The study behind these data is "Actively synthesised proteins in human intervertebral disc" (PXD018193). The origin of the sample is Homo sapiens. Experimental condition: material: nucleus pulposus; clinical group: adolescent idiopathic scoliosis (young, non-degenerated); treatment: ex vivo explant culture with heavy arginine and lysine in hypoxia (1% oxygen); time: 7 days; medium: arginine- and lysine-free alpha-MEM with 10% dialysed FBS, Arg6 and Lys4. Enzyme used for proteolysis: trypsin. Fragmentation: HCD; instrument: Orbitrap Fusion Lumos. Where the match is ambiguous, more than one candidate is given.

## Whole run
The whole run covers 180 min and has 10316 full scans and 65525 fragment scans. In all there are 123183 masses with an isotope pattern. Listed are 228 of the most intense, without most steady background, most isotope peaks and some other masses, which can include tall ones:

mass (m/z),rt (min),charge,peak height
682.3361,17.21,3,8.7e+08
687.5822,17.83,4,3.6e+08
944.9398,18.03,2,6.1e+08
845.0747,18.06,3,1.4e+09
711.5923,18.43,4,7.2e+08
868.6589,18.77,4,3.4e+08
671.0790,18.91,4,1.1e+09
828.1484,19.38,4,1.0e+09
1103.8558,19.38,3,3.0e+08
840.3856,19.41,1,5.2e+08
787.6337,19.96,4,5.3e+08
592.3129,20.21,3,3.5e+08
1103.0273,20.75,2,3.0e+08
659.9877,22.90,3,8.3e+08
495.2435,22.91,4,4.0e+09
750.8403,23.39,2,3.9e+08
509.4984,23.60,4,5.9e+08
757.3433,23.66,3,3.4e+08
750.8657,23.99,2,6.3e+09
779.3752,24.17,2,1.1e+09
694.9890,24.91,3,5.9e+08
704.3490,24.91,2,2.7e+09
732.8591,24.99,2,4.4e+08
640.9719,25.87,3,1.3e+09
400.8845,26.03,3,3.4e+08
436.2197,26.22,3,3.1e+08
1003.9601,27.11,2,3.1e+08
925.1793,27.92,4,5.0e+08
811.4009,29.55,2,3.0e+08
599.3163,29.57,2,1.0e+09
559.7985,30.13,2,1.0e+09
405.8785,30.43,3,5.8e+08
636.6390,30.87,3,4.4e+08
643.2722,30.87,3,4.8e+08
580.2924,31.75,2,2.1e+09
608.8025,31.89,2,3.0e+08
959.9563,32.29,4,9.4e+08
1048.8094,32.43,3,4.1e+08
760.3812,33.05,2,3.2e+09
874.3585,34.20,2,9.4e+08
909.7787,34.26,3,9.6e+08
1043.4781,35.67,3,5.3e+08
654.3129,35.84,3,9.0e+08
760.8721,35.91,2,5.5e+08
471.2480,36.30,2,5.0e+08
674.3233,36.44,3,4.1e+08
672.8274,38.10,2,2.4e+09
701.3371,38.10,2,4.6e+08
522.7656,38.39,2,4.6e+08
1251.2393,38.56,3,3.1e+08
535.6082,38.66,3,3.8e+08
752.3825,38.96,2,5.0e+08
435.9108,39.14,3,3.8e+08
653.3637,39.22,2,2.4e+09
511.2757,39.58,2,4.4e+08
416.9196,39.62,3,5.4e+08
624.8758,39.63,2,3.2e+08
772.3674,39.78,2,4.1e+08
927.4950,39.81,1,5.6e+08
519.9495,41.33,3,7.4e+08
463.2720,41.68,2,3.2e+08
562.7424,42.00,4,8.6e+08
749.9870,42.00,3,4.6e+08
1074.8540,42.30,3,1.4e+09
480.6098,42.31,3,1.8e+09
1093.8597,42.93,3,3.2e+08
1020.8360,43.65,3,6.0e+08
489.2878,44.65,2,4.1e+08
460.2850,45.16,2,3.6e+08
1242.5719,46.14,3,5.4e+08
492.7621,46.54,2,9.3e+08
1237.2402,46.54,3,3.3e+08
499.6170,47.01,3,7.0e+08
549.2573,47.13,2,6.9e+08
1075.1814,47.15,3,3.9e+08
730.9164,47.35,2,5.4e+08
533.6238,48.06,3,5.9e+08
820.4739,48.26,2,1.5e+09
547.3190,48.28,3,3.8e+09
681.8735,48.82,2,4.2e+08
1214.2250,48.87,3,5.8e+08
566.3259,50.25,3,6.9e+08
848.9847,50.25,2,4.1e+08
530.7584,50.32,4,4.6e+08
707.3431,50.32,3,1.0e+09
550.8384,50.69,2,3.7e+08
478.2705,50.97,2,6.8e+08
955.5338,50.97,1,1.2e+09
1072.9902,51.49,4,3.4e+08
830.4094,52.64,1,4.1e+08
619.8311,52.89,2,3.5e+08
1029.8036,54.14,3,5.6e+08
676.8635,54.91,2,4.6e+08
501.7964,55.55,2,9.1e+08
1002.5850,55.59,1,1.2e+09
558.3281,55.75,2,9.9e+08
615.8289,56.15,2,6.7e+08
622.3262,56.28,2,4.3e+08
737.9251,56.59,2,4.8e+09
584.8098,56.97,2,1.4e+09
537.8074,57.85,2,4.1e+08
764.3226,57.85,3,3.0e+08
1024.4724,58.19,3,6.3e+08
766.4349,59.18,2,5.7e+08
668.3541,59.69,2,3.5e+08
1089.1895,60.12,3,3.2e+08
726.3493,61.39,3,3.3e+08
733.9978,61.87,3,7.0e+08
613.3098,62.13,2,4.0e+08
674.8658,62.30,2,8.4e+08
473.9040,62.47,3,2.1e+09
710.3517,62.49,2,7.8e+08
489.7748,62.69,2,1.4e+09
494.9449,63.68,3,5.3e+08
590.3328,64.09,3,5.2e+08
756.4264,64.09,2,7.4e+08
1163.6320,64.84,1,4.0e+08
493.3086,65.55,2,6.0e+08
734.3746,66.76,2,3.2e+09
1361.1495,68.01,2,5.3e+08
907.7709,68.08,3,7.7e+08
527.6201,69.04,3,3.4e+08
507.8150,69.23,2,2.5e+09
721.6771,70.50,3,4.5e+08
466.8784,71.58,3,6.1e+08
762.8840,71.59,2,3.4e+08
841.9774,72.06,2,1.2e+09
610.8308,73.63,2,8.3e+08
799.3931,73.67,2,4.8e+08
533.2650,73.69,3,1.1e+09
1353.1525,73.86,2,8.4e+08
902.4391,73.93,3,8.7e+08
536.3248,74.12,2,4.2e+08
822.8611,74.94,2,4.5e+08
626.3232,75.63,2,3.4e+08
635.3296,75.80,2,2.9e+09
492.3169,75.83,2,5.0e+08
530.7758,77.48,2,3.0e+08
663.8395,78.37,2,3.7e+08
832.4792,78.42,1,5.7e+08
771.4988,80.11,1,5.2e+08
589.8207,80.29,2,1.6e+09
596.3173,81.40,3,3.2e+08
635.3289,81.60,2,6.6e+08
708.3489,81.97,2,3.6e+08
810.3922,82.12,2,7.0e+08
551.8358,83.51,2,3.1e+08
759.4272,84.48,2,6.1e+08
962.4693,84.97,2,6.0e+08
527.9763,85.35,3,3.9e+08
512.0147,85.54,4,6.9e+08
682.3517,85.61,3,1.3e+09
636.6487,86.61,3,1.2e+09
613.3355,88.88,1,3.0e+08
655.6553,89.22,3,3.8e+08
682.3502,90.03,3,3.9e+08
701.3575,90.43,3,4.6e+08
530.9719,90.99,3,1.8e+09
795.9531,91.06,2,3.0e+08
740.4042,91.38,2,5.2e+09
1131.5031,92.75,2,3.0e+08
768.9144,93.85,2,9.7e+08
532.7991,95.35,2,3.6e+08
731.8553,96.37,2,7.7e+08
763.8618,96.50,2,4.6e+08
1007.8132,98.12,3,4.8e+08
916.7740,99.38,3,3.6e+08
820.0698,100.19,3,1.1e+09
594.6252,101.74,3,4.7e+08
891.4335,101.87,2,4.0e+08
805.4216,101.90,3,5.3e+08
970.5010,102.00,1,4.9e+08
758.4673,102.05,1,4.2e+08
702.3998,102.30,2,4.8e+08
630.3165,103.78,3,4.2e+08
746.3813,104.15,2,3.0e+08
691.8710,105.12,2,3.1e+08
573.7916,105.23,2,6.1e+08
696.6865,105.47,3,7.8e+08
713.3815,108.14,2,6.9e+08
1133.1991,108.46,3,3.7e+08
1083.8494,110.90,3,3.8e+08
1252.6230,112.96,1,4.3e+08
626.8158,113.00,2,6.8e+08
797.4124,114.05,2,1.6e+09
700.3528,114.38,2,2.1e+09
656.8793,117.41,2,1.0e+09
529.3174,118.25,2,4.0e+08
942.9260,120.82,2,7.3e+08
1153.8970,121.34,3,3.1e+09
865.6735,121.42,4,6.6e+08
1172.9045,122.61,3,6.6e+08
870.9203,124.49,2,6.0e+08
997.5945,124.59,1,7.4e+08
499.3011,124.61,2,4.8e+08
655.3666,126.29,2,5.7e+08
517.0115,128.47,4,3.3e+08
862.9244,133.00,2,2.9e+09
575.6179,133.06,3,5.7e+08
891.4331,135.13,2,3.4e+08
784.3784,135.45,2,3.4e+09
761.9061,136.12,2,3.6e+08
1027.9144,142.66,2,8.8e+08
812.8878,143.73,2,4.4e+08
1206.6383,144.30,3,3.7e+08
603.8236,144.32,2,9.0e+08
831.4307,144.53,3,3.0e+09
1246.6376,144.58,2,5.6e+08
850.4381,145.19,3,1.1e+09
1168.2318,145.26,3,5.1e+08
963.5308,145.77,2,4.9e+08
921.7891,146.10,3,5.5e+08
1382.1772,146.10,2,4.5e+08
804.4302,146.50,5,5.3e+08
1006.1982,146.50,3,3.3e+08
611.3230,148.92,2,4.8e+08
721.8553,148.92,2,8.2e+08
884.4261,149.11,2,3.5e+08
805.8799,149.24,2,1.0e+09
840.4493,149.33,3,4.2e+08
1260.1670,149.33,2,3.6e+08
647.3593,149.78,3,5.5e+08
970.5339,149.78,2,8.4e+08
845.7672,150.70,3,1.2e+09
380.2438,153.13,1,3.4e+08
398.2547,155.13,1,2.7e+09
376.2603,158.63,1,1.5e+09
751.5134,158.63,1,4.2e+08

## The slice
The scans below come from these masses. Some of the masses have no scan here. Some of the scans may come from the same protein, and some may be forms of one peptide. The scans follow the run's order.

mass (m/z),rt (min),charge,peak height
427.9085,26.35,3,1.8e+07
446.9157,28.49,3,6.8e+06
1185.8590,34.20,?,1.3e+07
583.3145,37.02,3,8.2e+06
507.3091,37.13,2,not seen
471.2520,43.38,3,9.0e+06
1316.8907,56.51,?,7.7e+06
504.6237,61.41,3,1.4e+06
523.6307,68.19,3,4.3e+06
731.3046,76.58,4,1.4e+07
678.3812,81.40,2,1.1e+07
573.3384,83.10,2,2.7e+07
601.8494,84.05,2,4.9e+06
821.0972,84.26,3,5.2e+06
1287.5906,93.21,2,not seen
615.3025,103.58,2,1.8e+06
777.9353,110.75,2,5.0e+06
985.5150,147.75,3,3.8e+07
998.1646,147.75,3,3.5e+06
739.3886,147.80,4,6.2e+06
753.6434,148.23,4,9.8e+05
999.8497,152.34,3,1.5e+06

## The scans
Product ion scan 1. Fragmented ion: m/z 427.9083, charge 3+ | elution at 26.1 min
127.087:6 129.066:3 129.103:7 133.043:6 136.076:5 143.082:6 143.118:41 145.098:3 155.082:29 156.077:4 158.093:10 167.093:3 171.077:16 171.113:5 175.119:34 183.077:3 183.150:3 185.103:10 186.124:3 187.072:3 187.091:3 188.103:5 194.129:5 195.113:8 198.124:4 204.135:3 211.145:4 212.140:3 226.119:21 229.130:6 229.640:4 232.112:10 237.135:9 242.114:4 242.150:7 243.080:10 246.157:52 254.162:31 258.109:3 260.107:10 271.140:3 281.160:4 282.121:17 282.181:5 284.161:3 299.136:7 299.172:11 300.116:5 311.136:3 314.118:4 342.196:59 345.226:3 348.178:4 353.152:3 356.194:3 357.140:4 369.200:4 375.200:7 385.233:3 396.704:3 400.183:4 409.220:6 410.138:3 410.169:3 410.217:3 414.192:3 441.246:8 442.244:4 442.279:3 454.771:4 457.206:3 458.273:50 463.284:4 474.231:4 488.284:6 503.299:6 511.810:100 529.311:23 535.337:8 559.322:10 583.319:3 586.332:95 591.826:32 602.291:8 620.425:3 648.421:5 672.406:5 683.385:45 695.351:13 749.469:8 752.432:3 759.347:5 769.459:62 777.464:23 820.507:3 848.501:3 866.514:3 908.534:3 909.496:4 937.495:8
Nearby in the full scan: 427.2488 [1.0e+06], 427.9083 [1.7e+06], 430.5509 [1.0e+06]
Candidate: VC[Carbamidomethyl]PRPLALEAR
Confidence in the match: 99%
Protein: Cartilage intermediate layer protein 2 (CILP2, Q8IUL8)
Ion assignments:
133.043	imm. C(cam)
158.093	y1-NH3
175.119	y1
188.103	y3++
229.130	y2-NH3
232.112	a2
246.157	y2
260.107	b2
282.181	int(PLA)
375.200	y3
385.233	y7++
414.192	int(C[Carbamidomethyl]PR)
454.771	y8-NH3++
463.284	y8++
488.284	y4
503.299	y9-NH3++
511.810	y9++
535.337	int(PRPLA)
559.322	y5
591.826	y10++
648.421	int(PRPLAL)
672.406	y6
752.432	y7-NH3
769.459	y7
908.534	y8-NH3

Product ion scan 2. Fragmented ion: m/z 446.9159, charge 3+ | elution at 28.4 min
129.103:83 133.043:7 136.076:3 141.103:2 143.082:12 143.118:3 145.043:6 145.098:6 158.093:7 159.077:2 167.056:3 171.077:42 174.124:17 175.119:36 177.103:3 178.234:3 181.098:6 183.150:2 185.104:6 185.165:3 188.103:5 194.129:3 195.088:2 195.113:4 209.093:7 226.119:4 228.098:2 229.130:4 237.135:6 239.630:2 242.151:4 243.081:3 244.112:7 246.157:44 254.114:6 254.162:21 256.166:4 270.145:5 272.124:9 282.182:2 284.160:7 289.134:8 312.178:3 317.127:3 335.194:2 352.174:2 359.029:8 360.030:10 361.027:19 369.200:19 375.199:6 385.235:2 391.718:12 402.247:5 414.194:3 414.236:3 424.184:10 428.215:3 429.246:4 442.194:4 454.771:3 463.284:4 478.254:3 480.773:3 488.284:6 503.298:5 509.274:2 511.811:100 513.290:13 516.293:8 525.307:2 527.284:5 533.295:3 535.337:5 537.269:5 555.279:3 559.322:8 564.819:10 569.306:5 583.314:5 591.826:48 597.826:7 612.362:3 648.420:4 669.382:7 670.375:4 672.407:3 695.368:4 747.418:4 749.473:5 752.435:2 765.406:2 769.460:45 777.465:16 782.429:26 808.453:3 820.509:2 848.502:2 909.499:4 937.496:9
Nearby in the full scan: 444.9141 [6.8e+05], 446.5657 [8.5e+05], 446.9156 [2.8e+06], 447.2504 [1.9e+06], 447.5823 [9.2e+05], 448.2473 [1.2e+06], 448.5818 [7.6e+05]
Compared with scan 1, the neutral mass is about 57.02 Da heavier. Shared peaks include scan 1's y4, y5, y6, y7, y7++, y8++, y9++ and y10++. Shifted by that mass: that scan's b2 to 317.127.
Candidate: [Carbamidomethyl]-VC[Carbamidomethyl]PRPLALEAR
Confidence in the match: 90%
Protein: Cartilage intermediate layer protein 2 (CILP2, Q8IUL8)
Ion assignments:
129.103	a1
133.043	imm. C(cam)
158.093	y1-NH3
175.119	y1
188.103	y3++
229.130	y2-NH3
246.157	y2
254.162	int(PR)
282.182	int(PLA)
289.134	a2
317.127	b2
375.199	y3
385.235	y7++
414.194	int(C[Carbamidomethyl]PR)
454.771	y8-NH3++
463.284	y8++
488.284	y4
503.298	y9-NH3++
511.811	y9++
535.337	int(PRPLA)
559.322	y5
583.314	y10-NH3++
591.826	y10++
648.420	int(PRPLAL)
672.407	y6
752.435	y7-NH3
769.460	y7

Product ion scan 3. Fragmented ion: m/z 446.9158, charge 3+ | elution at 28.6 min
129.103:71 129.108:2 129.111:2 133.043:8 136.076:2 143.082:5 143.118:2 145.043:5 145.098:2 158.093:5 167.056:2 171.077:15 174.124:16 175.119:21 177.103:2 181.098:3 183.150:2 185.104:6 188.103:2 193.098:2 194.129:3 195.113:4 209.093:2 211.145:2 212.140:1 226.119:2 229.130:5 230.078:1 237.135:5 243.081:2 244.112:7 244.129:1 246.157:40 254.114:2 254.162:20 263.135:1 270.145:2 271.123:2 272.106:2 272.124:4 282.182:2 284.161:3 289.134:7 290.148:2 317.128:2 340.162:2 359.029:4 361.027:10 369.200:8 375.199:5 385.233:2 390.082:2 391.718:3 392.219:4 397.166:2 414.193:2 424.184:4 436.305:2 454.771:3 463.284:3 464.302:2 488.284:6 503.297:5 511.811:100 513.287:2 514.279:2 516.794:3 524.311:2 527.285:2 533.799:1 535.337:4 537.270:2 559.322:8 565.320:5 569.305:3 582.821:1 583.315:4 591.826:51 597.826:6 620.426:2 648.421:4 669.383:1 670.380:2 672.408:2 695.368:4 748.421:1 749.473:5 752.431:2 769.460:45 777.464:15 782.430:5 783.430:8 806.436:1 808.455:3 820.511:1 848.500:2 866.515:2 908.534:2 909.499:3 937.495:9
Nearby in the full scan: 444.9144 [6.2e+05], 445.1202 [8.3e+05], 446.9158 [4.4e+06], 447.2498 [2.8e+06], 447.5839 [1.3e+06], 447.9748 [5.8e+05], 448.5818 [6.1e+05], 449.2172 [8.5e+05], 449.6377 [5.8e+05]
Same precursor as scan 2 and at about the same time. Shared peaks include scan 2's y4, y5, y6, y7, y7++, y8++, y9++ and y10++.
Candidate: [Carbamidomethyl]-VC[Carbamidomethyl]PRPLALEAR
Confidence in the match: 90%
Protein: Cartilage intermediate layer protein 2 (CILP2, Q8IUL8)
Ion assignments:
129.103	a1
133.043	imm. C(cam)
158.093	y1-NH3
175.119	y1
183.150	int(PL-CO)
188.103	y3++
211.145	int(PL)
229.130	y2-NH3
246.157	y2
254.162	int(PR)
282.182	int(PLA)
289.134	a2
317.128	b2
375.199	y3
385.233	y7++
414.193	int(C[Carbamidomethyl]PR)
454.771	y8-NH3++
463.284	y8++
464.302	int(PRPL)
488.284	y4
503.297	y9-NH3++
511.811	y9++
524.311	int(PLALE)
535.337	int(PRPLA)
559.322	y5
582.821	b10++
583.315	y10-NH3++
591.826	y10++
648.421	int(PRPLAL)
672.408	y6
752.431	y7-NH3
769.460	y7
908.534	y8-NH3

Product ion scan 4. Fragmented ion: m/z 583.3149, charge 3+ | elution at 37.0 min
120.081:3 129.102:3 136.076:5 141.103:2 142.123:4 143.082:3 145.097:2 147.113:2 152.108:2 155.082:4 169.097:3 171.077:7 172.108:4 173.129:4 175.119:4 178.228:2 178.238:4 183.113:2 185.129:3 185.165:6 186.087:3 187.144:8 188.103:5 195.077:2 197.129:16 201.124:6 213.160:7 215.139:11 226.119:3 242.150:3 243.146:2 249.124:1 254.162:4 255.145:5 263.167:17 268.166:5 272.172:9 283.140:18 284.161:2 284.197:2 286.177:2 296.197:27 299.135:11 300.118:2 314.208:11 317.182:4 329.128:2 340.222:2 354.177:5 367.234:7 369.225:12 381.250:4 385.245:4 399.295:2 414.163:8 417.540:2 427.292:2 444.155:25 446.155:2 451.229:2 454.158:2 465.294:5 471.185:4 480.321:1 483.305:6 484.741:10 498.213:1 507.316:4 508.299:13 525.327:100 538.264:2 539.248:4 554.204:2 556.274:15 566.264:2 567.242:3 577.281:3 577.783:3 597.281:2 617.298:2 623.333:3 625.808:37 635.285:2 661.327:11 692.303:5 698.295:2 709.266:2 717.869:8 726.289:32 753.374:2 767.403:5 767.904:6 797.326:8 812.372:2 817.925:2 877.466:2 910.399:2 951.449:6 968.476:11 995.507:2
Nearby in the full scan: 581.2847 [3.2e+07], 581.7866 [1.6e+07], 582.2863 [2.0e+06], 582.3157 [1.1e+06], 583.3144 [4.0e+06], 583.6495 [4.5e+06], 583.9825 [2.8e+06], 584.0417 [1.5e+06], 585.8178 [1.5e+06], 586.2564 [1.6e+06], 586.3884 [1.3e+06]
Candidate: LTVLAPGQPAC[Carbamidomethyl]DPRPR
Confidence in the match: 99%
Protein: Cartilage intermediate layer protein 2 (CILP2, Q8IUL8)
Ion assignments:
141.103	int(AP-CO)
155.082	int(PG)
169.097	int(AP)
173.129	int(TV-CO)
175.119	y1
183.113	int(TV-H2O)
185.129	int(LA)
185.165	int(VL-CO)
186.087	int(GQ)
187.144	a2
197.129	b2-H2O
201.124	int(TV)
213.160	int(VL)
215.139	b2
226.119	int(QP)
254.162	y2-H2O
255.145	y2-NH3
263.167	y4++
272.172	y2
283.140	int(PGQ)
284.197	int(VLA)
296.197	b3-H2O
314.208	b3
329.128	int(PAC[Carbamidomethyl])
354.177	int(APGQ)
381.250	int(VLAP)
385.245	int(TVLA)
399.295	a4
427.292	b4
444.155	int(PAC[Carbamidomethyl]D)
451.229	int(PGQPA)
480.321	b5-H2O
484.741	y8++
507.316	y4-H2O
508.299	y4-NH3
525.327	y4
577.281	y10++
577.783	y10++ isotope
617.298	y11-NH3++
623.333	y5-NH3
625.808	y11++
661.327	y12++
717.869	y13++
767.403	y14++
767.904	y14++ isotope
817.925	y15++
951.449	y8-NH3
968.476	y8

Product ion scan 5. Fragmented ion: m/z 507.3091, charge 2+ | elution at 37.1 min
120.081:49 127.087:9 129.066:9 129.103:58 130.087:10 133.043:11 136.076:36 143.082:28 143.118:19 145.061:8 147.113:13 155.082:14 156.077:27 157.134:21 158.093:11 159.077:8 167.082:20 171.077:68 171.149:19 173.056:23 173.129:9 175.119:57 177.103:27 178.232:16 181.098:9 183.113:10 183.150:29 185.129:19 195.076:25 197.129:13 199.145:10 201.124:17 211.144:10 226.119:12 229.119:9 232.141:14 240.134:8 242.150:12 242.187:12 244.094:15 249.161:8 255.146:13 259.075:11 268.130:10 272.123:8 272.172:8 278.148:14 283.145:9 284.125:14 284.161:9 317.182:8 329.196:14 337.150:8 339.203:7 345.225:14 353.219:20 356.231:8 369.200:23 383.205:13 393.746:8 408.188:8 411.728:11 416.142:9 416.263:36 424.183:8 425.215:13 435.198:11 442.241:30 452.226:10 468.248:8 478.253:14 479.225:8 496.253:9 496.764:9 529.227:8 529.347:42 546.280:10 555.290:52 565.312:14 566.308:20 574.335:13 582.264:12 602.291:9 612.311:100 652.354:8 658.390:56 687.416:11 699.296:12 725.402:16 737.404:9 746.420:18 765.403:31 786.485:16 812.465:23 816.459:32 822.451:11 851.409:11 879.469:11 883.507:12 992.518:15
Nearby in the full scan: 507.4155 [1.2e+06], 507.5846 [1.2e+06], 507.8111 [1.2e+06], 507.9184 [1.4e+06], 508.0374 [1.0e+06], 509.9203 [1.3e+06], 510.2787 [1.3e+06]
Candidate: [Carbamyl]-LAKEIAIGR
Confidence in the match: 75%
Other contenders: LAK[Carbamyl]EIAIGR, probability 15%; anything else, probability 10%
Protein: Cartilage intermediate layer protein 2 (CILP2, Q8IUL8)
Ion assignments for the leading candidate:
129.103	a1
158.093	y1-NH3
175.119	y1
232.141	y2
339.203	b3-NH3
345.225	y3
356.231	b3
393.746	y7++
416.263	y4
468.248	b4-NH3
529.347	y5
658.390	y6
786.485	y7

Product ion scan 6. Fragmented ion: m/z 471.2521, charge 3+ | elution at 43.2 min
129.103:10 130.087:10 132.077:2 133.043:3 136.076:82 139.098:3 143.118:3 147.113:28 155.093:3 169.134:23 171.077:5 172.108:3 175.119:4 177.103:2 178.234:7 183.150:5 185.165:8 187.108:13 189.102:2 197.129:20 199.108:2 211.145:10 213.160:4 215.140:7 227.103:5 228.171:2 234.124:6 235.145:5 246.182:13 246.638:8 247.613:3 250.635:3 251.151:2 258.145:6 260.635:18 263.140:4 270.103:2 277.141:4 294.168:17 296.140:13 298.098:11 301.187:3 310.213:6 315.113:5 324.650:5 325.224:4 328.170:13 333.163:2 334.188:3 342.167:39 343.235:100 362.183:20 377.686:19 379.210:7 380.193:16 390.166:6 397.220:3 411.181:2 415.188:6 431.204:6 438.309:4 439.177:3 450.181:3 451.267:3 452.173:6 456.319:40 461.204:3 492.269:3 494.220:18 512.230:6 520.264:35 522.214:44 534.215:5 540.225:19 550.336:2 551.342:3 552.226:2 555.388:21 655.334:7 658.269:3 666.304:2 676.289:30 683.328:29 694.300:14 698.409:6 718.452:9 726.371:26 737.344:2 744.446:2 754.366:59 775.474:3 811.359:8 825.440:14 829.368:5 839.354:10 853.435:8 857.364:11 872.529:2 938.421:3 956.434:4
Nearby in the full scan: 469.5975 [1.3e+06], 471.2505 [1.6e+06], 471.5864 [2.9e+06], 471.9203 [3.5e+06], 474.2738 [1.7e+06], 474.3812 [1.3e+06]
Candidate: EIHC[Carbamidomethyl]PGYVLPVK
Confidence in the match: 99%
Protein: Cartilage intermediate layer protein 2 (CILP2, Q8IUL8)
Ion assignments:
129.103	y1-H2O
130.087	y1-NH3
133.043	imm. C(cam)
136.076	imm. Y
147.113	y1
169.134	int(PV-CO)
183.150	int(LP-CO)
185.165	int(VL-CO)
197.129	int(PV)
211.145	int(LP)
213.160	int(VL)
215.140	a2
228.171	y2-H2O
235.145	int(YV-CO)
246.182	y2
251.151	int(IH)
263.140	int(YV)
270.103	int(HC[Carbamidomethyl]-CO)
298.098	int(HC[Carbamidomethyl])
310.213	int(VLP)
315.113	int(C[Carbamidomethyl]PG)
325.224	y3-H2O
343.235	y3
362.183	b3-H2O
380.193	b3
411.181	int(IHC[Carbamidomethyl])
438.309	y4-H2O
452.173	int(HC[Carbamidomethyl]PG)
456.319	y4
512.230	a4
522.214	b4-H2O
540.225	b4
555.388	y5
666.304	a6
676.289	b6-H2O
694.300	b6
718.452	y6
775.474	y7
829.368	a7
839.354	b7-H2O
857.364	b7
872.529	y8
938.421	b8-H2O
956.434	b8

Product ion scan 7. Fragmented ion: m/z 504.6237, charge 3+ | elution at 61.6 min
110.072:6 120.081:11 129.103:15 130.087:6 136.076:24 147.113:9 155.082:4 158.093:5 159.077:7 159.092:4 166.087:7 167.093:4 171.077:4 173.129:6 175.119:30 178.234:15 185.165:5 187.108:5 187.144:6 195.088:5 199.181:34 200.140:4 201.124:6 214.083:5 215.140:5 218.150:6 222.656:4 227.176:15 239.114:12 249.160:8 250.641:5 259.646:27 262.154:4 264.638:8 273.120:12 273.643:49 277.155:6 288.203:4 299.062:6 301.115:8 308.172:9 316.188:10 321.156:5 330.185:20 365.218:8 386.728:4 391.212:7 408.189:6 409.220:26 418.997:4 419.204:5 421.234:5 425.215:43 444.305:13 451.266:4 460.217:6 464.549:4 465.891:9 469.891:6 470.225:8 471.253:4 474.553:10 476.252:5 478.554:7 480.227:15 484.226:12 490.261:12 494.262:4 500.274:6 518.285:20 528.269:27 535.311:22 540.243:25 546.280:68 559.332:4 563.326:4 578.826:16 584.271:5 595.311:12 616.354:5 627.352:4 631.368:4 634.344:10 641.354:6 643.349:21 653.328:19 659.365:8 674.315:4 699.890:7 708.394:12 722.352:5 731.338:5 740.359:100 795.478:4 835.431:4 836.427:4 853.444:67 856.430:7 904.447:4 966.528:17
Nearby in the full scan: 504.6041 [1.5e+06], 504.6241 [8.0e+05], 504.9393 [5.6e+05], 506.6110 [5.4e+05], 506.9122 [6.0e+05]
Candidate: LLESPATALGDIRR
Confidence in the match: 99%
Protein: Cartilage intermediate layer protein 2 (CILP2, Q8IUL8)
Ion assignments:
158.093	y1-NH3
175.119	y1
199.181	a2
222.656	y3++
227.176	b2
444.305	y3
451.266	y8++
535.311	y10++
559.332	y4
578.826	y11++
616.354	y5
634.344	y12-H2O++
643.349	y12++
699.890	y13++
Likely co-fragmented peptide: HTLGHLLSLDSYR, charge 3, m/z 504.60; its peaks: b2 239.114, b4 409.220, y3 425.215, y4 540.243, b5 546.280, y5 653.328, b6 659.365, y6 740.359, y7 853.444, y8 966.528

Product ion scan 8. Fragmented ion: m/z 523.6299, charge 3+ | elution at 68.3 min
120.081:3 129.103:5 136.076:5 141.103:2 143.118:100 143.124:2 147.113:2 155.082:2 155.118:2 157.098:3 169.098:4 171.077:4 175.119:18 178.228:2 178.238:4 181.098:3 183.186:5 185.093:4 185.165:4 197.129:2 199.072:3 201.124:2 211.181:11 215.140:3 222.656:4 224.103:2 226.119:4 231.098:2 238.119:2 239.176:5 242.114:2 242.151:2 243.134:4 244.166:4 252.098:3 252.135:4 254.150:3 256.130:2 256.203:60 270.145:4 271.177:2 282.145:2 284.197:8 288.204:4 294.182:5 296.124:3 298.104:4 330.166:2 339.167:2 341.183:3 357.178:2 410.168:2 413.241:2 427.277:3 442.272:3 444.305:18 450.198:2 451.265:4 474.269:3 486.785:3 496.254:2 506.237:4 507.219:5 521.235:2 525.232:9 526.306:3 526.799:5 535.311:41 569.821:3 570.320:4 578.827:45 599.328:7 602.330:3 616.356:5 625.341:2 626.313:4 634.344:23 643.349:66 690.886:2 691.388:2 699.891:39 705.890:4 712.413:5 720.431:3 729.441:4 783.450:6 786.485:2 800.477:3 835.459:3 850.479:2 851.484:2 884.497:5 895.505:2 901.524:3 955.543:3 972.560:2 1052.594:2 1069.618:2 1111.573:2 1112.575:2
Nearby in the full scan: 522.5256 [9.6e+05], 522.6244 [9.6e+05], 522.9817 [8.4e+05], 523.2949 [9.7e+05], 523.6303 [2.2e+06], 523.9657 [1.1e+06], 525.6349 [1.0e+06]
Against scan 7, the neutral mass is about 57.02 Da heavier. Recurring here: scan 7's y3, y3++, y5, y8++, y10++, y11++, y12++ and y13++. Shifted by that mass: scan 7's b2 to 284.197.
Candidate: [Carbamidomethyl]-LLESPATALGDIRR
Confidence in the match: 85%
Other contenders: anything else, probability 15%
Protein: Cartilage intermediate layer protein 2 (CILP2, Q8IUL8)
Ion assignments:
141.103	int(PA-CO)
143.118	a1
157.098	int(SP-CO)
169.098	int(PA)
175.119	y1
185.093	int(SP)
215.140	int(LE-CO)
222.656	y3++
238.119	int(SPA-H2O)
242.151	int(ALG)
243.134	int(LE)
252.135	int(PAT-H2O)
256.130	int(SPA)
256.203	a2
270.145	int(PAT)
284.197	b2
330.166	int(LES)
341.183	int(PATA)
357.178	int(SPAT)
413.241	b3
427.277	y3-NH3
444.305	y3
451.265	y8++
486.785	y9++
526.306	y10-H2O++
526.799	y10-NH3++
535.311	y10++
569.821	y11-H2O++
570.320	y11-H2O++ isotope
578.827	y11++
599.328	y5-NH3
616.356	y5
634.344	y12-H2O++
643.349	y12++
690.886	y13-H2O++
691.388	y13-H2O++ isotope
699.891	y13++
712.413	y6-NH3
729.441	y6
783.450	y7-NH3
800.477	y7
884.497	y8-NH3
901.524	y8
955.543	y9-NH3
972.560	y9
1052.594	y10-NH3
1069.618	y10

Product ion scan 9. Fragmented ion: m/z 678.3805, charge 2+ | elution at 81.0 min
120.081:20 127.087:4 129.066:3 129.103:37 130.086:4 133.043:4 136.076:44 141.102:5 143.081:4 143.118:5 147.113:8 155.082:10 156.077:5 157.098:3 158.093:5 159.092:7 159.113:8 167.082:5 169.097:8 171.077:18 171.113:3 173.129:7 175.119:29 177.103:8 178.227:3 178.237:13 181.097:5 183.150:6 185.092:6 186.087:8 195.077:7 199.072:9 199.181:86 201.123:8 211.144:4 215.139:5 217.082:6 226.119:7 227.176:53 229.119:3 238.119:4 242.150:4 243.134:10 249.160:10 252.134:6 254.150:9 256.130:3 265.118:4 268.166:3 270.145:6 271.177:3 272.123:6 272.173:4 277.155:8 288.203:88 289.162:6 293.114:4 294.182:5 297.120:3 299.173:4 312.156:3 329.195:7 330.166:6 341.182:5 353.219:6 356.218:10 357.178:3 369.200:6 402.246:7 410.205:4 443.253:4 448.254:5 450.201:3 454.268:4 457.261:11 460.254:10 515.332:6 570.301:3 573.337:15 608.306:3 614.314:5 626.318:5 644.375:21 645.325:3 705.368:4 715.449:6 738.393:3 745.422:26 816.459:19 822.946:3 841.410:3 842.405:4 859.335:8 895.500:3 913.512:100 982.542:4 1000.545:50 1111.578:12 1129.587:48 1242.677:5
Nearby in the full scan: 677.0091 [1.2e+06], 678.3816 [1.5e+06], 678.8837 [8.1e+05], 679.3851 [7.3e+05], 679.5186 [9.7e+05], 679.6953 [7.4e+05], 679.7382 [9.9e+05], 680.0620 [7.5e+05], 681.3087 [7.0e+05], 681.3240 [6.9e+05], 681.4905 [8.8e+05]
Relative to scan 7, the neutral mass is about 156.10 Da lighter. Recurring here: scan 7's b2 and y1. Moved by the same mass, divided by the ion's charge: scan 7's y3 to 288.203 (y2 here), y5 to 460.254 (y4 here), y10++ to 457.261 (y9++ here).
Candidate: LLESPATALGDIR
Confidence in the match: 99%
Protein: Cartilage intermediate layer protein 2 (CILP2, Q8IUL8)
Ion assignments:
141.102	int(PA-CO)
143.118	int(LG-CO)
157.098	int(SP-CO)
158.093	y1-NH3
167.082	int(SP-H2O)
169.097	int(PA)
171.113	int(LG)
175.119	y1
185.092	int(SP)
199.072	int(ES-H2O)
199.181	a2
201.123	int(DI-CO)
215.139	int(LE-CO)
217.082	int(ES)
227.176	b2
229.119	int(DI)
238.119	int(SPA-H2O)
242.150	int(ALG)
243.134	int(LE)
252.134	int(PAT-H2O)
256.130	int(SPA)
270.145	int(PAT)
271.177	y2-NH3
288.203	y2
312.156	int(LES-H2O)
330.166	int(LES)
341.182	int(PATA)
356.218	b3
357.178	int(SPAT)
443.253	b4
448.254	y9-H2O++
454.268	int(PATAL)
457.261	y9++
460.254	y4
573.337	y5
644.375	y6
745.422	y7
816.459	y8
895.500	y9-H2O
913.512	y9
982.542	y10-H2O
1000.545	y10
1111.578	y11-H2O
1129.587	y11
1242.677	y12

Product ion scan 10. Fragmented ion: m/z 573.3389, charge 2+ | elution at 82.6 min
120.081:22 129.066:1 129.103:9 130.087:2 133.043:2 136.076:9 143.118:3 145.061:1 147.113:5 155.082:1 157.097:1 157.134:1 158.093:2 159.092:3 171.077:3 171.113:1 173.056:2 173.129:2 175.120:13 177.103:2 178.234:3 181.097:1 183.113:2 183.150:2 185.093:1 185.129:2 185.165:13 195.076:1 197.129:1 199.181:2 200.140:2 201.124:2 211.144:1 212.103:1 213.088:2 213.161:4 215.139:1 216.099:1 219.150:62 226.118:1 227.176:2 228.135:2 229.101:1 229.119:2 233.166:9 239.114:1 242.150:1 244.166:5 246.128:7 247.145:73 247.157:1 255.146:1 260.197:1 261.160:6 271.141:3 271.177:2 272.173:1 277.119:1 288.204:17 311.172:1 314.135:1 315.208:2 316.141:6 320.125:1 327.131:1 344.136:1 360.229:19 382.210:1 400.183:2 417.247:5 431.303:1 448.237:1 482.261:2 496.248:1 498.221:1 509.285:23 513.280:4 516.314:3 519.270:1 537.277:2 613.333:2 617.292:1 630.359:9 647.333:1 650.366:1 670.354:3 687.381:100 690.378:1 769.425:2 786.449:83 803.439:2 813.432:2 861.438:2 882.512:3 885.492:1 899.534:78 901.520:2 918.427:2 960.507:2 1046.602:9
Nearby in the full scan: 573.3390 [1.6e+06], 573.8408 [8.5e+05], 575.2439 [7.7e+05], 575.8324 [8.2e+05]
Candidate: VFLVGNVEIR
Confidence in the match: 99%
Protein: Cartilage intermediate layer protein 2 (CILP2, Q8IUL8)
Ion assignments:
120.081	imm. F
129.103	int(VG-CO)
157.097	int(VG)
158.093	y1-NH3
175.120	y1
185.165	int(LV-CO)
201.124	int(VE-CO)
213.161	int(LV)
219.150	a2
229.119	int(VE)
233.166	int(FL-CO)
247.145	b2
261.160	int(FL)
271.141	int(VGN)
271.177	y2-NH3
288.204	y2
360.229	b3
400.183	int(GNVE)
417.247	y3
516.314	b5
613.333	b6-NH3
630.359	b6
670.354	y6-NH3
687.381	y6
769.425	y7-NH3
786.449	y7
882.512	y8-NH3
899.534	y8
1046.602	y9

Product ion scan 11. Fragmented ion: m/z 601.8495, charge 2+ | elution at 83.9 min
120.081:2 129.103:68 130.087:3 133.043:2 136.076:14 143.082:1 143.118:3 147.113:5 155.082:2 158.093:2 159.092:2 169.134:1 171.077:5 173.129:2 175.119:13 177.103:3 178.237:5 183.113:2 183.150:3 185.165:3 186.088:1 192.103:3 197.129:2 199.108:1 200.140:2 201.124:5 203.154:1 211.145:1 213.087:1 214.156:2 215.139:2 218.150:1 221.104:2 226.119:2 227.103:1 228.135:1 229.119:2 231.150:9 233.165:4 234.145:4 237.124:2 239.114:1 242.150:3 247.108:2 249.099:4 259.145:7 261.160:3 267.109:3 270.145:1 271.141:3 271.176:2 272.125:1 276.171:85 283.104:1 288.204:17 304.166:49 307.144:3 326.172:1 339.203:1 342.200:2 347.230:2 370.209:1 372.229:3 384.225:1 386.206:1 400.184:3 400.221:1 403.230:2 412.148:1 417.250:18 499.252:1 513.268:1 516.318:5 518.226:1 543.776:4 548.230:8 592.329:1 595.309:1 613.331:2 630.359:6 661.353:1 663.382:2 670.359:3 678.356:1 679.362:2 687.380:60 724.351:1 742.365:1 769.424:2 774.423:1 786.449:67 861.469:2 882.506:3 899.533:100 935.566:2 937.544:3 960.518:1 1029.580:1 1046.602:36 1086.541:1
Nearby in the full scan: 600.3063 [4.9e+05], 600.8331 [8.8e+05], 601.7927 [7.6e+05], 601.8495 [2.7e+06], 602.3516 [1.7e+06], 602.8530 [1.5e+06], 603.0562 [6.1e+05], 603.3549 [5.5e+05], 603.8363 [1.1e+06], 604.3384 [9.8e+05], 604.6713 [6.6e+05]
Against scan 10, the neutral mass is about 57.02 Da heavier. Shared peaks include that scan's y1, y2, y8 and y9. Shifted by that mass: scan 10's b2 to 304.166, b3 to 417.250, b6 to 687.380.
Candidate: [Carbamidomethyl]-VFLVGNVEIR
Confidence in the match: 85%
Other contenders: anything else, probability 15%
Protein: Cartilage intermediate layer protein 2 (CILP2, Q8IUL8)
Ion assignments:
120.081	imm. F
129.103	a1
158.093	y1-NH3
175.119	y1
201.124	int(VE-CO)
229.119	int(VE)
233.165	int(FL-CO)
261.160	int(FL)
271.141	int(VGN)
271.176	y2-NH3
276.171	a2
288.204	y2
304.166	b2
342.200	int(VEI)
370.209	int(VGNV)
384.225	int(LVGN)
400.184	int(GNVE)
400.221	y3-NH3
417.250	b3
516.318	b4
613.331	y5-NH3
630.359	y5
670.359	b6-NH3
687.380	b6
769.424	b7-NH3
786.449	b7
882.506	y8-NH3
899.533	y8
1029.580	y9-NH3
1046.602	y9

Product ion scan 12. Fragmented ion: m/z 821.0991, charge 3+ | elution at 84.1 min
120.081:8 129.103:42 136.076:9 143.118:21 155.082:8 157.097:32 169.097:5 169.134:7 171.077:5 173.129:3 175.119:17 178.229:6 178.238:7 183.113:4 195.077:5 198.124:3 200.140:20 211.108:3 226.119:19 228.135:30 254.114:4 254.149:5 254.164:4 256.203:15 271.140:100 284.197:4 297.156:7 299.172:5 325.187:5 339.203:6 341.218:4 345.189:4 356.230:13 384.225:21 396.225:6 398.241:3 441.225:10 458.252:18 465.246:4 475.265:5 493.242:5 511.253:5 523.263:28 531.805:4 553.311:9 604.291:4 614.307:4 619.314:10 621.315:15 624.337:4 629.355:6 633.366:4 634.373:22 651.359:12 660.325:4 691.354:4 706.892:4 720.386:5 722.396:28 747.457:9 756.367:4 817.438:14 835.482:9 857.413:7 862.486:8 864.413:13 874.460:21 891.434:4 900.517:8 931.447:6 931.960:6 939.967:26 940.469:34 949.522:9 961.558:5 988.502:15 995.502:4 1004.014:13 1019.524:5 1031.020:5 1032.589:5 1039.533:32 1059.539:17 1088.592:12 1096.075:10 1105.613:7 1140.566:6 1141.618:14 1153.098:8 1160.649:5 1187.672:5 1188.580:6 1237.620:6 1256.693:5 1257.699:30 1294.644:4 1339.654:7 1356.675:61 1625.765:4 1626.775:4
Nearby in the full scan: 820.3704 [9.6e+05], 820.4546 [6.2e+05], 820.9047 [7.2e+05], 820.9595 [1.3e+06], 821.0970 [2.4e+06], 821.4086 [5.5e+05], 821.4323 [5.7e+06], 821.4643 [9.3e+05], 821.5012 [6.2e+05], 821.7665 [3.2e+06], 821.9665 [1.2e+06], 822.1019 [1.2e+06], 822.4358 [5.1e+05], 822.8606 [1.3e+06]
Candidate: [Carbamyl]-INLAKPRPGDPAEANGPVYPWR
Confidence in the match: 85%
Other contenders: anything else, probability 15%
Protein: Cartilage intermediate layer protein 2 (CILP2, Q8IUL8)
Ion assignments:
129.103	a1
136.076	imm. Y
155.082	int(PG)
157.097	b1
169.097	int(PA)
175.119	y1
200.140	int(AK)
228.135	int(NL)
254.114	b2-NH3
254.149	int(GPV)
254.164	int(PR)
271.140	b2
299.172	int(NLA)
356.230	a3
384.225	b3
441.225	y3-NH3
458.252	y3
523.263	int(PRPGD)
553.311	b10++
604.291	y4-NH3
621.315	y4
720.386	y5
817.438	y6
874.460	y7
891.434	y16++
931.447	y17-NH3++
939.967	y17++
940.469	y17++ isotope
988.502	y8
995.502	y18-NH3++
1004.014	y18++
1031.020	y19-NH3++
1039.533	y19++
1059.539	y9
1088.592	b10-NH3
1096.075	y20++
1105.613	b10
1153.098	y21++
1188.580	y10
1339.654	y12-NH3
1356.675	y12
1625.765	y15
1626.775	y15 isotope

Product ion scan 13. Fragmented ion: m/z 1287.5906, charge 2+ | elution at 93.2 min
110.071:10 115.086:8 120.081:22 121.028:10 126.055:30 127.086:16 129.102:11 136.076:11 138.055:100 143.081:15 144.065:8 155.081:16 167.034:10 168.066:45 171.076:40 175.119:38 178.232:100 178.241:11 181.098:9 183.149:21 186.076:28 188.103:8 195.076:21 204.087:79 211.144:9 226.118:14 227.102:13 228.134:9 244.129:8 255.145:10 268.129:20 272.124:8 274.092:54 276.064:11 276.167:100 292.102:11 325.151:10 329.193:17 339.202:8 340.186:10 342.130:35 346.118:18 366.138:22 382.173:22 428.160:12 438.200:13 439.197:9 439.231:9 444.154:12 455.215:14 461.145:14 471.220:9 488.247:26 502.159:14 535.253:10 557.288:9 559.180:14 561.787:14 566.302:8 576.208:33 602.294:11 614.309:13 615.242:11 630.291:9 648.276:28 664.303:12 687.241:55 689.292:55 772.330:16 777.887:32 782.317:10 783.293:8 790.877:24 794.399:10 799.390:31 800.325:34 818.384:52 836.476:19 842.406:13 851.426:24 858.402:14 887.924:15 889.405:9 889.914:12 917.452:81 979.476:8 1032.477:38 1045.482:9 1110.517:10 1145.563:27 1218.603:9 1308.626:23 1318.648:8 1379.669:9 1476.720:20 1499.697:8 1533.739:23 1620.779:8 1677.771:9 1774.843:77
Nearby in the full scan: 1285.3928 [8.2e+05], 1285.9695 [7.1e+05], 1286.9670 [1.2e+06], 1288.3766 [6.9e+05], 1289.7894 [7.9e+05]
Candidate: LPEDC[Carbamidomethyl]GQPGSGPAYLDVGLC[Carbamidomethyl]PDTR
Confidence in the match: 99%
Protein: Cartilage intermediate layer protein 2 (CILP2, Q8IUL8)
Ion assignments:
136.076	imm. Y
175.119	y1
183.149	a2
211.144	b2
226.118	int(GPA)
272.124	int(DVG)
276.167	y2
340.186	b3
342.130	int(PED)
346.118	int(C[Carbamidomethyl]GQ)
455.215	b4
461.145	int(DC[Carbamidomethyl]GQ)
471.220	y4-NH3
488.247	y4
502.159	int(PEDC[Carbamidomethyl])
559.180	int(PEDC[Carbamidomethyl]G)
615.242	b5
648.276	y5
687.241	int(PEDC[Carbamidomethyl]GQ)
772.330	a7
782.317	b7-H2O
783.293	b7-NH3
800.325	b7
818.384	y7
887.924	y17++
917.452	y8
1032.477	y9
1145.563	y10
1308.626	y11
1379.669	y12
1476.720	y13
1533.739	y14
1620.779	y15
1774.843	y17

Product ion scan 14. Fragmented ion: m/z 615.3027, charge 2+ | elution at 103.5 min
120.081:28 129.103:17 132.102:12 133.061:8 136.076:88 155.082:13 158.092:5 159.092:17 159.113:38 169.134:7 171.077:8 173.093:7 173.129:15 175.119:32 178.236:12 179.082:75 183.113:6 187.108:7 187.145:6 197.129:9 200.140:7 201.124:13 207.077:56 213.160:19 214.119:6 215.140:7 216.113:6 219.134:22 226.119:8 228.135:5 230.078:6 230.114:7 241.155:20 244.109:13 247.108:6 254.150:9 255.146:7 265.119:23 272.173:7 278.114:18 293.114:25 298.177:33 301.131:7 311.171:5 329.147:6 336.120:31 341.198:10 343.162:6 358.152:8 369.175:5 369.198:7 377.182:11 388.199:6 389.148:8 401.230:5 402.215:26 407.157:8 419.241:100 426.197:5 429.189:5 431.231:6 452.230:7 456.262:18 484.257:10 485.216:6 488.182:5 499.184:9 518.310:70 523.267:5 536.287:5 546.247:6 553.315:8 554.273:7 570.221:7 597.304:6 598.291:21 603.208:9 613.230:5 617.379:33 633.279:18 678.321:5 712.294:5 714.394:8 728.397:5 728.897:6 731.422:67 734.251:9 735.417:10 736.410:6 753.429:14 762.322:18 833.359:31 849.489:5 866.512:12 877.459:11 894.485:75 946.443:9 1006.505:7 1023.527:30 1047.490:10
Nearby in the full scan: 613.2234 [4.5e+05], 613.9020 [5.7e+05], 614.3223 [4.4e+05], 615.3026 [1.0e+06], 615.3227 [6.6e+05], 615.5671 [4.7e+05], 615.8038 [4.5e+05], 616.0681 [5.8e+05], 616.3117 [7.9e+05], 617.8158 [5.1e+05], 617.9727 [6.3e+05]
Candidate: [Carbamyl]-YEYNVVPFR
Confidence in the match: 90%
Protein: Cartilage intermediate layer protein 2 (CILP2, Q8IUL8)
Ion assignments:
120.081	imm. F
136.076	imm. Y
158.092	y1-NH3
169.134	int(VP-CO)
175.119	y1
179.082	a1
197.129	int(VP)
207.077	b1
214.119	int(NV)
265.119	int(EY-CO)
278.114	int(YN)
293.114	int(EY)
336.120	b2
377.182	int(YNV)
389.148	int(EYN-H2O)
401.230	y3-H2O
402.215	y3-NH3
407.157	int(EYN)
419.241	y3
499.184	b3
518.310	y4
613.230	b4
617.379	y5
712.294	b5
714.394	y6-NH3
731.422	y6
877.459	y7-NH3
894.485	y7
1006.505	y8-NH3
1023.527	y8

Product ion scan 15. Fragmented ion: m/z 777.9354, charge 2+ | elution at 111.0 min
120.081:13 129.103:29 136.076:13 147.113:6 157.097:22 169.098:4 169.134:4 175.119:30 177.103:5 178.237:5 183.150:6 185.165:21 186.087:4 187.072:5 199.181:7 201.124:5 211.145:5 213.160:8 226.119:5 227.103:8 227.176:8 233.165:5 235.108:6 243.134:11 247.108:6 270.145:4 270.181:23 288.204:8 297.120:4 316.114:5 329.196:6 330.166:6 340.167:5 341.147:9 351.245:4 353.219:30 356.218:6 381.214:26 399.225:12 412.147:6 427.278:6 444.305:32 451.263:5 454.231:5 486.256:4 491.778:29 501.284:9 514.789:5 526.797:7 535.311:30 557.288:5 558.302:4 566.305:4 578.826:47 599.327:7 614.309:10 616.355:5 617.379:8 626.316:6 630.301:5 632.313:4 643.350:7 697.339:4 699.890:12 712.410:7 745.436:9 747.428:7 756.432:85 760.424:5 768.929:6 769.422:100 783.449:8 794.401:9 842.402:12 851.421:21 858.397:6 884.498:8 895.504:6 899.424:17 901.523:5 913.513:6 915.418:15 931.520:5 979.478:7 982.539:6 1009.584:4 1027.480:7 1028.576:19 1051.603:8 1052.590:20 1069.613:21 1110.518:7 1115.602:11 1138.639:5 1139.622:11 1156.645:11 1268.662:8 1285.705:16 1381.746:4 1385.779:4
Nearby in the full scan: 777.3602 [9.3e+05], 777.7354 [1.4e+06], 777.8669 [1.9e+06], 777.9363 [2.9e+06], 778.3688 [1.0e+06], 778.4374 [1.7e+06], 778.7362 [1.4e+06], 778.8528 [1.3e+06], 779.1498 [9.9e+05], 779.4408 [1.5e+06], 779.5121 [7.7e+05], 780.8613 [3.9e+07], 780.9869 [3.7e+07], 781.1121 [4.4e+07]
Compared with scan 8, this peptide measures about 14.01 Da lighter. The peaks in common include scan 8's y5, y8, y8++, y10, y10++, y11++, y12++ and y13++. Shifted by that mass: scan 8's b2 to 270.181, b3 to 399.225.
Candidate: [Carbamyl]-LLESPATALGDIRR
Confidence in the match: 85%
Other contenders: anything else, probability 15%
Protein: Cartilage intermediate layer protein 2 (CILP2, Q8IUL8)
Ion assignments:
129.103	a1
157.097	b1
169.098	int(PA)
175.119	y1
243.134	int(LE)
270.145	int(PAT)
270.181	b2
330.166	int(LES)
381.214	b3-H2O
399.225	b3
427.278	y3-NH3
444.305	y3
451.263	y8++
486.256	b4
526.797	y10-NH3++
535.311	y10++
578.826	y11++
599.327	y5-NH3
616.355	y5
643.350	y12++
699.890	y13++
712.410	y6-NH3
768.929	parent-H2O++
769.422	parent-NH3++
783.449	y7-NH3
884.498	y8-NH3
901.523	y8
1051.603	y10-H2O
1052.590	y10-NH3
1069.613	y10
1138.639	y11-H2O
1139.622	y11-NH3
1156.645	y11
1268.662	y12-NH3
1381.746	y13-NH3

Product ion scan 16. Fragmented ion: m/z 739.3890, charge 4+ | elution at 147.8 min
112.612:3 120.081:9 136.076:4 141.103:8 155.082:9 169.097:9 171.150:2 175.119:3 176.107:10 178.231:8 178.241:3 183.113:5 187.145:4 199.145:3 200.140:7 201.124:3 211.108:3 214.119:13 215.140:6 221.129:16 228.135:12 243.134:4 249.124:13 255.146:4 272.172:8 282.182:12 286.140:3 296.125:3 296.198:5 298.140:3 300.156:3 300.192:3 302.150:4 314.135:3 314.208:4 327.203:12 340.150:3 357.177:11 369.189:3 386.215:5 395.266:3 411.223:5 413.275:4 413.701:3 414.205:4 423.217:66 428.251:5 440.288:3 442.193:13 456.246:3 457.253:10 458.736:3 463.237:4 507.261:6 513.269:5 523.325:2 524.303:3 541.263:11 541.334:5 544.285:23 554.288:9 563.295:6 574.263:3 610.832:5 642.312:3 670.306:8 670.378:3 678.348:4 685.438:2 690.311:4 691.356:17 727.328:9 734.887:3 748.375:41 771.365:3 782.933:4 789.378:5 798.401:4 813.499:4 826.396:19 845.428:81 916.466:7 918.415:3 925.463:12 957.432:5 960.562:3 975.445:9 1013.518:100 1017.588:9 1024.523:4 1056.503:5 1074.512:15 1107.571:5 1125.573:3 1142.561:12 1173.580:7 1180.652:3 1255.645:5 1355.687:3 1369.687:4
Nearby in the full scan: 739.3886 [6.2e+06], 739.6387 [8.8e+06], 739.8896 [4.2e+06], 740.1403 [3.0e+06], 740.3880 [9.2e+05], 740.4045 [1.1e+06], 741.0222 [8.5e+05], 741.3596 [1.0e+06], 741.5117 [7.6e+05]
Candidate: FTPSEQVEGVVVTLVNLEPAPGFSANPR
Confidence in the match: 99%
Protein: Cartilage intermediate layer protein 2 (CILP2, Q8IUL8)
Ion assignments:
120.081	imm. F
141.103	int(PA-CO)
155.082	int(PG)
169.097	int(PA)
171.150	int(VV-CO)
175.119	y1
183.113	int(VT-H2O)
187.145	int(TL-CO)
199.145	int(VV)
200.140	int(QV-CO)
201.124	int(VT)
214.119	int(VN)
215.140	int(TL)
221.129	a2
228.135	int(QV)
243.134	int(LE)
249.124	b2
255.146	y2-NH3
272.172	y2
282.182	int(VVT-H2O)
286.140	int(TPS)
296.125	int(PSE-H2O)
296.198	int(VTL-H2O)
298.140	int(EPA)
300.192	int(VVT)
302.150	int(PGF)
314.135	int(PSE)
314.208	int(VTL)
327.203	int(LVN)
357.177	int(EQV)
369.189	y3-NH3
386.215	y3
411.223	int(LEPA)
413.275	int(VVTL)
423.217	y8++
428.251	int(TLVN)
440.288	int(LVNL)
442.193	int(PSEQ)
456.246	int(VNLE)
457.253	y4
458.736	y9++
507.261	y10++
541.263	int(PSEQV)
544.285	y5
574.263	int(PGFSAN)
670.306	int(PSEQVE)
690.311	b6
691.356	y6
734.887	y14++
748.375	y7
771.365	b7-H2O
789.378	b7
845.428	y8
916.466	y9
918.415	b8
957.432	b9-H2O
975.445	b9
1013.518	y10
1056.503	b10-H2O
1074.512	b10
1142.561	y11
1173.580	b11
1255.645	y12
1355.687	b13-H2O
1369.687	y13

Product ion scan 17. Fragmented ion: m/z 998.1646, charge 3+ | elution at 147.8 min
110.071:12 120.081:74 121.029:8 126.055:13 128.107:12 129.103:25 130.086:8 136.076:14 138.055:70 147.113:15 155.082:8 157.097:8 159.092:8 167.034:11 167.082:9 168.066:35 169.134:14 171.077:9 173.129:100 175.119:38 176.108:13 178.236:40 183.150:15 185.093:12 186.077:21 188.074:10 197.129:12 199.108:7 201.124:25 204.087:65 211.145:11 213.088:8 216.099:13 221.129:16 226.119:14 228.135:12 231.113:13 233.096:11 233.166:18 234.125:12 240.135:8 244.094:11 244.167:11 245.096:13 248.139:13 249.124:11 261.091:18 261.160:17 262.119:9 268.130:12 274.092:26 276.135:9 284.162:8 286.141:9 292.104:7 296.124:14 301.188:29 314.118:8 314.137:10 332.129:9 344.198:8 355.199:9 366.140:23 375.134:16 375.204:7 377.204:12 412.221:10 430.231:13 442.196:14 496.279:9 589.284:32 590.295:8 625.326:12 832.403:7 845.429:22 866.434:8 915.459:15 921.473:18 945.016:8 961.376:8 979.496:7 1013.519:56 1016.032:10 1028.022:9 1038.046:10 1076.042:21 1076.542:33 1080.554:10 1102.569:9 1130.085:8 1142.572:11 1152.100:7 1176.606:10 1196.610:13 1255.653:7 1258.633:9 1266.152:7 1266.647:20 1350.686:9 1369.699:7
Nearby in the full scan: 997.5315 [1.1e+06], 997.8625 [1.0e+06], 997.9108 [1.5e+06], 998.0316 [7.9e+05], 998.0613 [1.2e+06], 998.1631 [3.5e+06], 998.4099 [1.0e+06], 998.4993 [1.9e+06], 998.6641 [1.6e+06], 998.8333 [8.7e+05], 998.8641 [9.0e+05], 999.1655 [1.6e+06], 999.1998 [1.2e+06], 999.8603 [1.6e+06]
Candidate: FTPSEQVEGVVVTLVNLEPAPGFSANPR and a calcium ion in place of two protons (+37.947 Da), position not fixed by the fragments
Confidence in the match: 40%
Other contenders: anything else, probability 60%
Protein: Cartilage intermediate layer protein 2 (CILP2, Q8IUL8), if the peptide is right
Ion assignments:
120.081	imm. F
175.119	y1
221.129	a2
231.113	b2-H2O
249.124	b2
845.429	y8
915.459	y26+++
1013.519	y10
1102.569	y21++
1142.572	y11
1152.100	y22++
1255.653	y12
1369.699	y13

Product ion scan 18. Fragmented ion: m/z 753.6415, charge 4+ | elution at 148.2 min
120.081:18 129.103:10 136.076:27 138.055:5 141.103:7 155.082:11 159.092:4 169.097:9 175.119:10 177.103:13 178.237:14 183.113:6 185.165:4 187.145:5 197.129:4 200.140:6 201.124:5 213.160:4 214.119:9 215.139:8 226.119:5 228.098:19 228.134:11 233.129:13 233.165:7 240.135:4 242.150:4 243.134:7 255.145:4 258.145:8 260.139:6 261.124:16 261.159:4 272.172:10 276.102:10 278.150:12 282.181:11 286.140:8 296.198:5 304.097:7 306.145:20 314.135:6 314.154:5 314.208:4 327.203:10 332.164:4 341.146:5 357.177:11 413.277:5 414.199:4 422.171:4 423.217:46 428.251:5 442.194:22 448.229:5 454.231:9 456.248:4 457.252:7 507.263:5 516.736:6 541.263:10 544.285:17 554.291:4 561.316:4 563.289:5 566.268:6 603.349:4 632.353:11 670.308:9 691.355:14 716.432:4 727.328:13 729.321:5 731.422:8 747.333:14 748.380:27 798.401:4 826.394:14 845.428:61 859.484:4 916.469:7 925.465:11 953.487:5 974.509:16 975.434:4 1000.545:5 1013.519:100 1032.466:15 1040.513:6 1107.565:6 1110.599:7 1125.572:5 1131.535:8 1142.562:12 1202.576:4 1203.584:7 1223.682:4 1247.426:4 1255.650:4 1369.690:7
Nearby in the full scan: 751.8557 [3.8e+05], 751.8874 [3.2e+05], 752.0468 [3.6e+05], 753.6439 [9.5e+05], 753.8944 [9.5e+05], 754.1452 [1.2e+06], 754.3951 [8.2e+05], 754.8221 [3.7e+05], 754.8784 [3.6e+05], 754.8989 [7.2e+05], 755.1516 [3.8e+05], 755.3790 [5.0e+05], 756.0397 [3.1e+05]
Compared with scan 16, the neutral mass is about 57.01 Da heavier. The peaks in common include that scan's y8, y8++, y9, y10, y10++, y11, y12 and y13. Moved by the same mass: scan 16's b6 to 747.333, b9 to 1032.466, b10 to 1131.535.
Candidate: [Carbamidomethyl]-FTPSEQVEGVVVTLVNLEPAPGFSANPR
Confidence in the match: 75%
Other contenders: anything else, probability 25%
Protein: Cartilage intermediate layer protein 2 (CILP2, Q8IUL8), if the peptide is right
Ion assignments:
120.081	imm. F
141.103	int(PA-CO)
155.082	int(PG)
169.097	int(PA)
175.119	y1
177.103	a1
183.113	int(VT-H2O)
185.165	int(LV-CO)
187.145	int(TL-CO)
197.129	int(TL-H2O)
200.140	int(QV-CO)
201.124	int(VT)
213.160	int(LV)
214.119	int(VN)
215.139	int(TL)
226.119	int(APG)
228.134	int(QV)
243.134	int(LE)
255.145	y2-NH3
272.172	y2
278.150	a2
286.140	int(TPS)
296.198	int(VTL-H2O)
306.145	b2
314.135	int(PSE)
314.208	int(VTL)
327.203	int(LVN)
357.177	int(EQV)
413.277	int(VVTL)
414.199	int(QVEG)
423.217	y8++
428.251	int(TLVN)
442.194	int(PSEQ)
454.231	int(NLEP)
456.248	int(VNLE)
457.252	y4
507.263	y10++
541.263	int(PSEQV)
544.285	y5
670.308	int(PSEQVE)
691.355	y6
729.321	b6-H2O
747.333	b6
748.380	y7
845.428	y8
916.469	y9
1013.519	y10
1032.466	b9
1131.535	b10
1142.562	y11
1255.650	y12
1369.690	y13

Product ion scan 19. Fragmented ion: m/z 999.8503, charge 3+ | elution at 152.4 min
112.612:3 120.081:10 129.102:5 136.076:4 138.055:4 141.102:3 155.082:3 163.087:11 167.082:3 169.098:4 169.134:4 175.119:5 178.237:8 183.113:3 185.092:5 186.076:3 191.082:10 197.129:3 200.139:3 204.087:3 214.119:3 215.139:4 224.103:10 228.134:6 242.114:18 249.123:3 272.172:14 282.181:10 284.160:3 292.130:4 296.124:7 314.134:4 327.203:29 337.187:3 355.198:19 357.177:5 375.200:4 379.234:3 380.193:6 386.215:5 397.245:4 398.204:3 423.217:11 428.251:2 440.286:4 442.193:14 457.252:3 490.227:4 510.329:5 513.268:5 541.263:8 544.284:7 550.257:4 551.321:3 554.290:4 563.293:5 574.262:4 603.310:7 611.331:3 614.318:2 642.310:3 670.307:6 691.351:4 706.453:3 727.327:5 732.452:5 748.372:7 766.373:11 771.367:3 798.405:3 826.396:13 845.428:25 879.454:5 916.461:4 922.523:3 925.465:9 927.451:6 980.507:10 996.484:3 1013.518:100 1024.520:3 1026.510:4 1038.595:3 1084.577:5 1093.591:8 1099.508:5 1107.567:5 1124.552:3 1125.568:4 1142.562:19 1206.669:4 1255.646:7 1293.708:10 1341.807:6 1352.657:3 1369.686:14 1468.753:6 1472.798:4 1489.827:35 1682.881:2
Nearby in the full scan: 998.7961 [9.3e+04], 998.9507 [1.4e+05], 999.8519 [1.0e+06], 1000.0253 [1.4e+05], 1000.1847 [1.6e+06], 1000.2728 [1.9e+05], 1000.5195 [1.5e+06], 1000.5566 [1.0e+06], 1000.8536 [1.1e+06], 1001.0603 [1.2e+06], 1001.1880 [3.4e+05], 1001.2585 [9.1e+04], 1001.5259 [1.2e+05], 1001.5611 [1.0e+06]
Compared with scan 16, the neutral mass is about 43.00 Da heavier. Recurring here: scan 16's y7, y8, y8++, y9, y10, y11, y12 and y13. Shifted by that mass: that scan's b2 to 292.130.
Candidate: [Carbamyl]-FTPSEQVEGVVVTLVNLEPAPGFSANPR
Confidence in the match: 80%
Other contenders: anything else, probability 20%
Protein: Cartilage intermediate layer protein 2 (CILP2, Q8IUL8), if the peptide is right
Ion assignments:
120.081	imm. F
163.087	a1
175.119	y1
191.082	b1
272.172	y2
292.130	b2
296.124	int(PSE-H2O)
314.134	int(PSE)
327.203	int(LVN)
357.177	int(EQV)
386.215	y3
423.217	y8++
428.251	int(TLVN)
440.286	int(LVNL)
442.193	int(PSEQ)
457.252	y4
541.263	int(PSEQV)
544.284	y5
574.262	int(PGFSAN)
670.307	int(PSEQVE)
691.351	y6
748.372	y7
845.428	y8
916.461	y9
996.484	y10-NH3
1013.518	y10
1099.508	b10-H2O
1124.552	y11-H2O
1142.562	y11
1255.646	y12
1352.657	y13-NH3
1369.686	y13
1468.753	y14
1682.881	y16

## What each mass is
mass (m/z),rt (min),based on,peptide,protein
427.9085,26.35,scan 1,VC[Carbamidomethyl]PRPLALEAR,CILP2
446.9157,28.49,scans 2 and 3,[Carbamidomethyl]-VC[Carbamidomethyl]PRPLALEAR,CILP2
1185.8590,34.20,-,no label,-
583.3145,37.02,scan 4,LTVLAPGQPAC[Carbamidomethyl]DPRPR,CILP2
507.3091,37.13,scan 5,[Carbamyl]-LAKEIAIGR (site uncertain),CILP2
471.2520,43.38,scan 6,EIHC[Carbamidomethyl]PGYVLPVK,CILP2
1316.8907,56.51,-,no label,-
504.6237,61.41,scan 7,LLESPATALGDIRR,CILP2
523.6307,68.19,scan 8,[Carbamidomethyl]-LLESPATALGDIRR,CILP2
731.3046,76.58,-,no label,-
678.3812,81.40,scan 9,LLESPATALGDIR,CILP2
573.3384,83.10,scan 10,VFLVGNVEIR,CILP2
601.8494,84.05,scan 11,[Carbamidomethyl]-VFLVGNVEIR,CILP2
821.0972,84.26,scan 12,[Carbamyl]-INLAKPRPGDPAEANGPVYPWR,CILP2
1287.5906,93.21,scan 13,LPEDC[Carbamidomethyl]GQPGSGPAYLDVGLC[Carbamidomethyl]PDTR,CILP2
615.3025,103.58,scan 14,[Carbamyl]-YEYNVVPFR,CILP2
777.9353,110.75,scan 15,[Carbamyl]-LLESPATALGDIRR,CILP2
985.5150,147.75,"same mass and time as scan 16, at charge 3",FTPSEQVEGVVVTLVNLEPAPGFSANPR,CILP2
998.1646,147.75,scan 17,"FTPSEQVEGVVVTLVNLEPAPGFSANPR, carrying a calcium ion in place of two protons (+37.947 Da) at an undetermined site (only a guess)","CILP2, if the peptide is right"
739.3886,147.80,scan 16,FTPSEQVEGVVVTLVNLEPAPGFSANPR,CILP2
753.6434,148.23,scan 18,[Carbamidomethyl]-FTPSEQVEGVVVTLVNLEPAPGFSANPR (uncertain),"CILP2, if the peptide is right"
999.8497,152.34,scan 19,[Carbamyl]-FTPSEQVEGVVVTLVNLEPAPGFSANPR (uncertain),"CILP2, if the peptide is right"

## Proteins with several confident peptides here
- Scans 1, 2, 3, 4, 5, 6, 7, 8, 9, 10, 11, 12, 13, 14, 15 and 16: 11 peptides of Cartilage intermediate layer protein 2 (CILP2, Q8IUL8). These scans cover residues 89-99, 375-390, 396-419, 447-458, 713-722, 749-776, 861-882, 907-915, 1071-1079 and 1118-1131 of its 1156 residues. Scans 17, 18 and 19 may belong here too.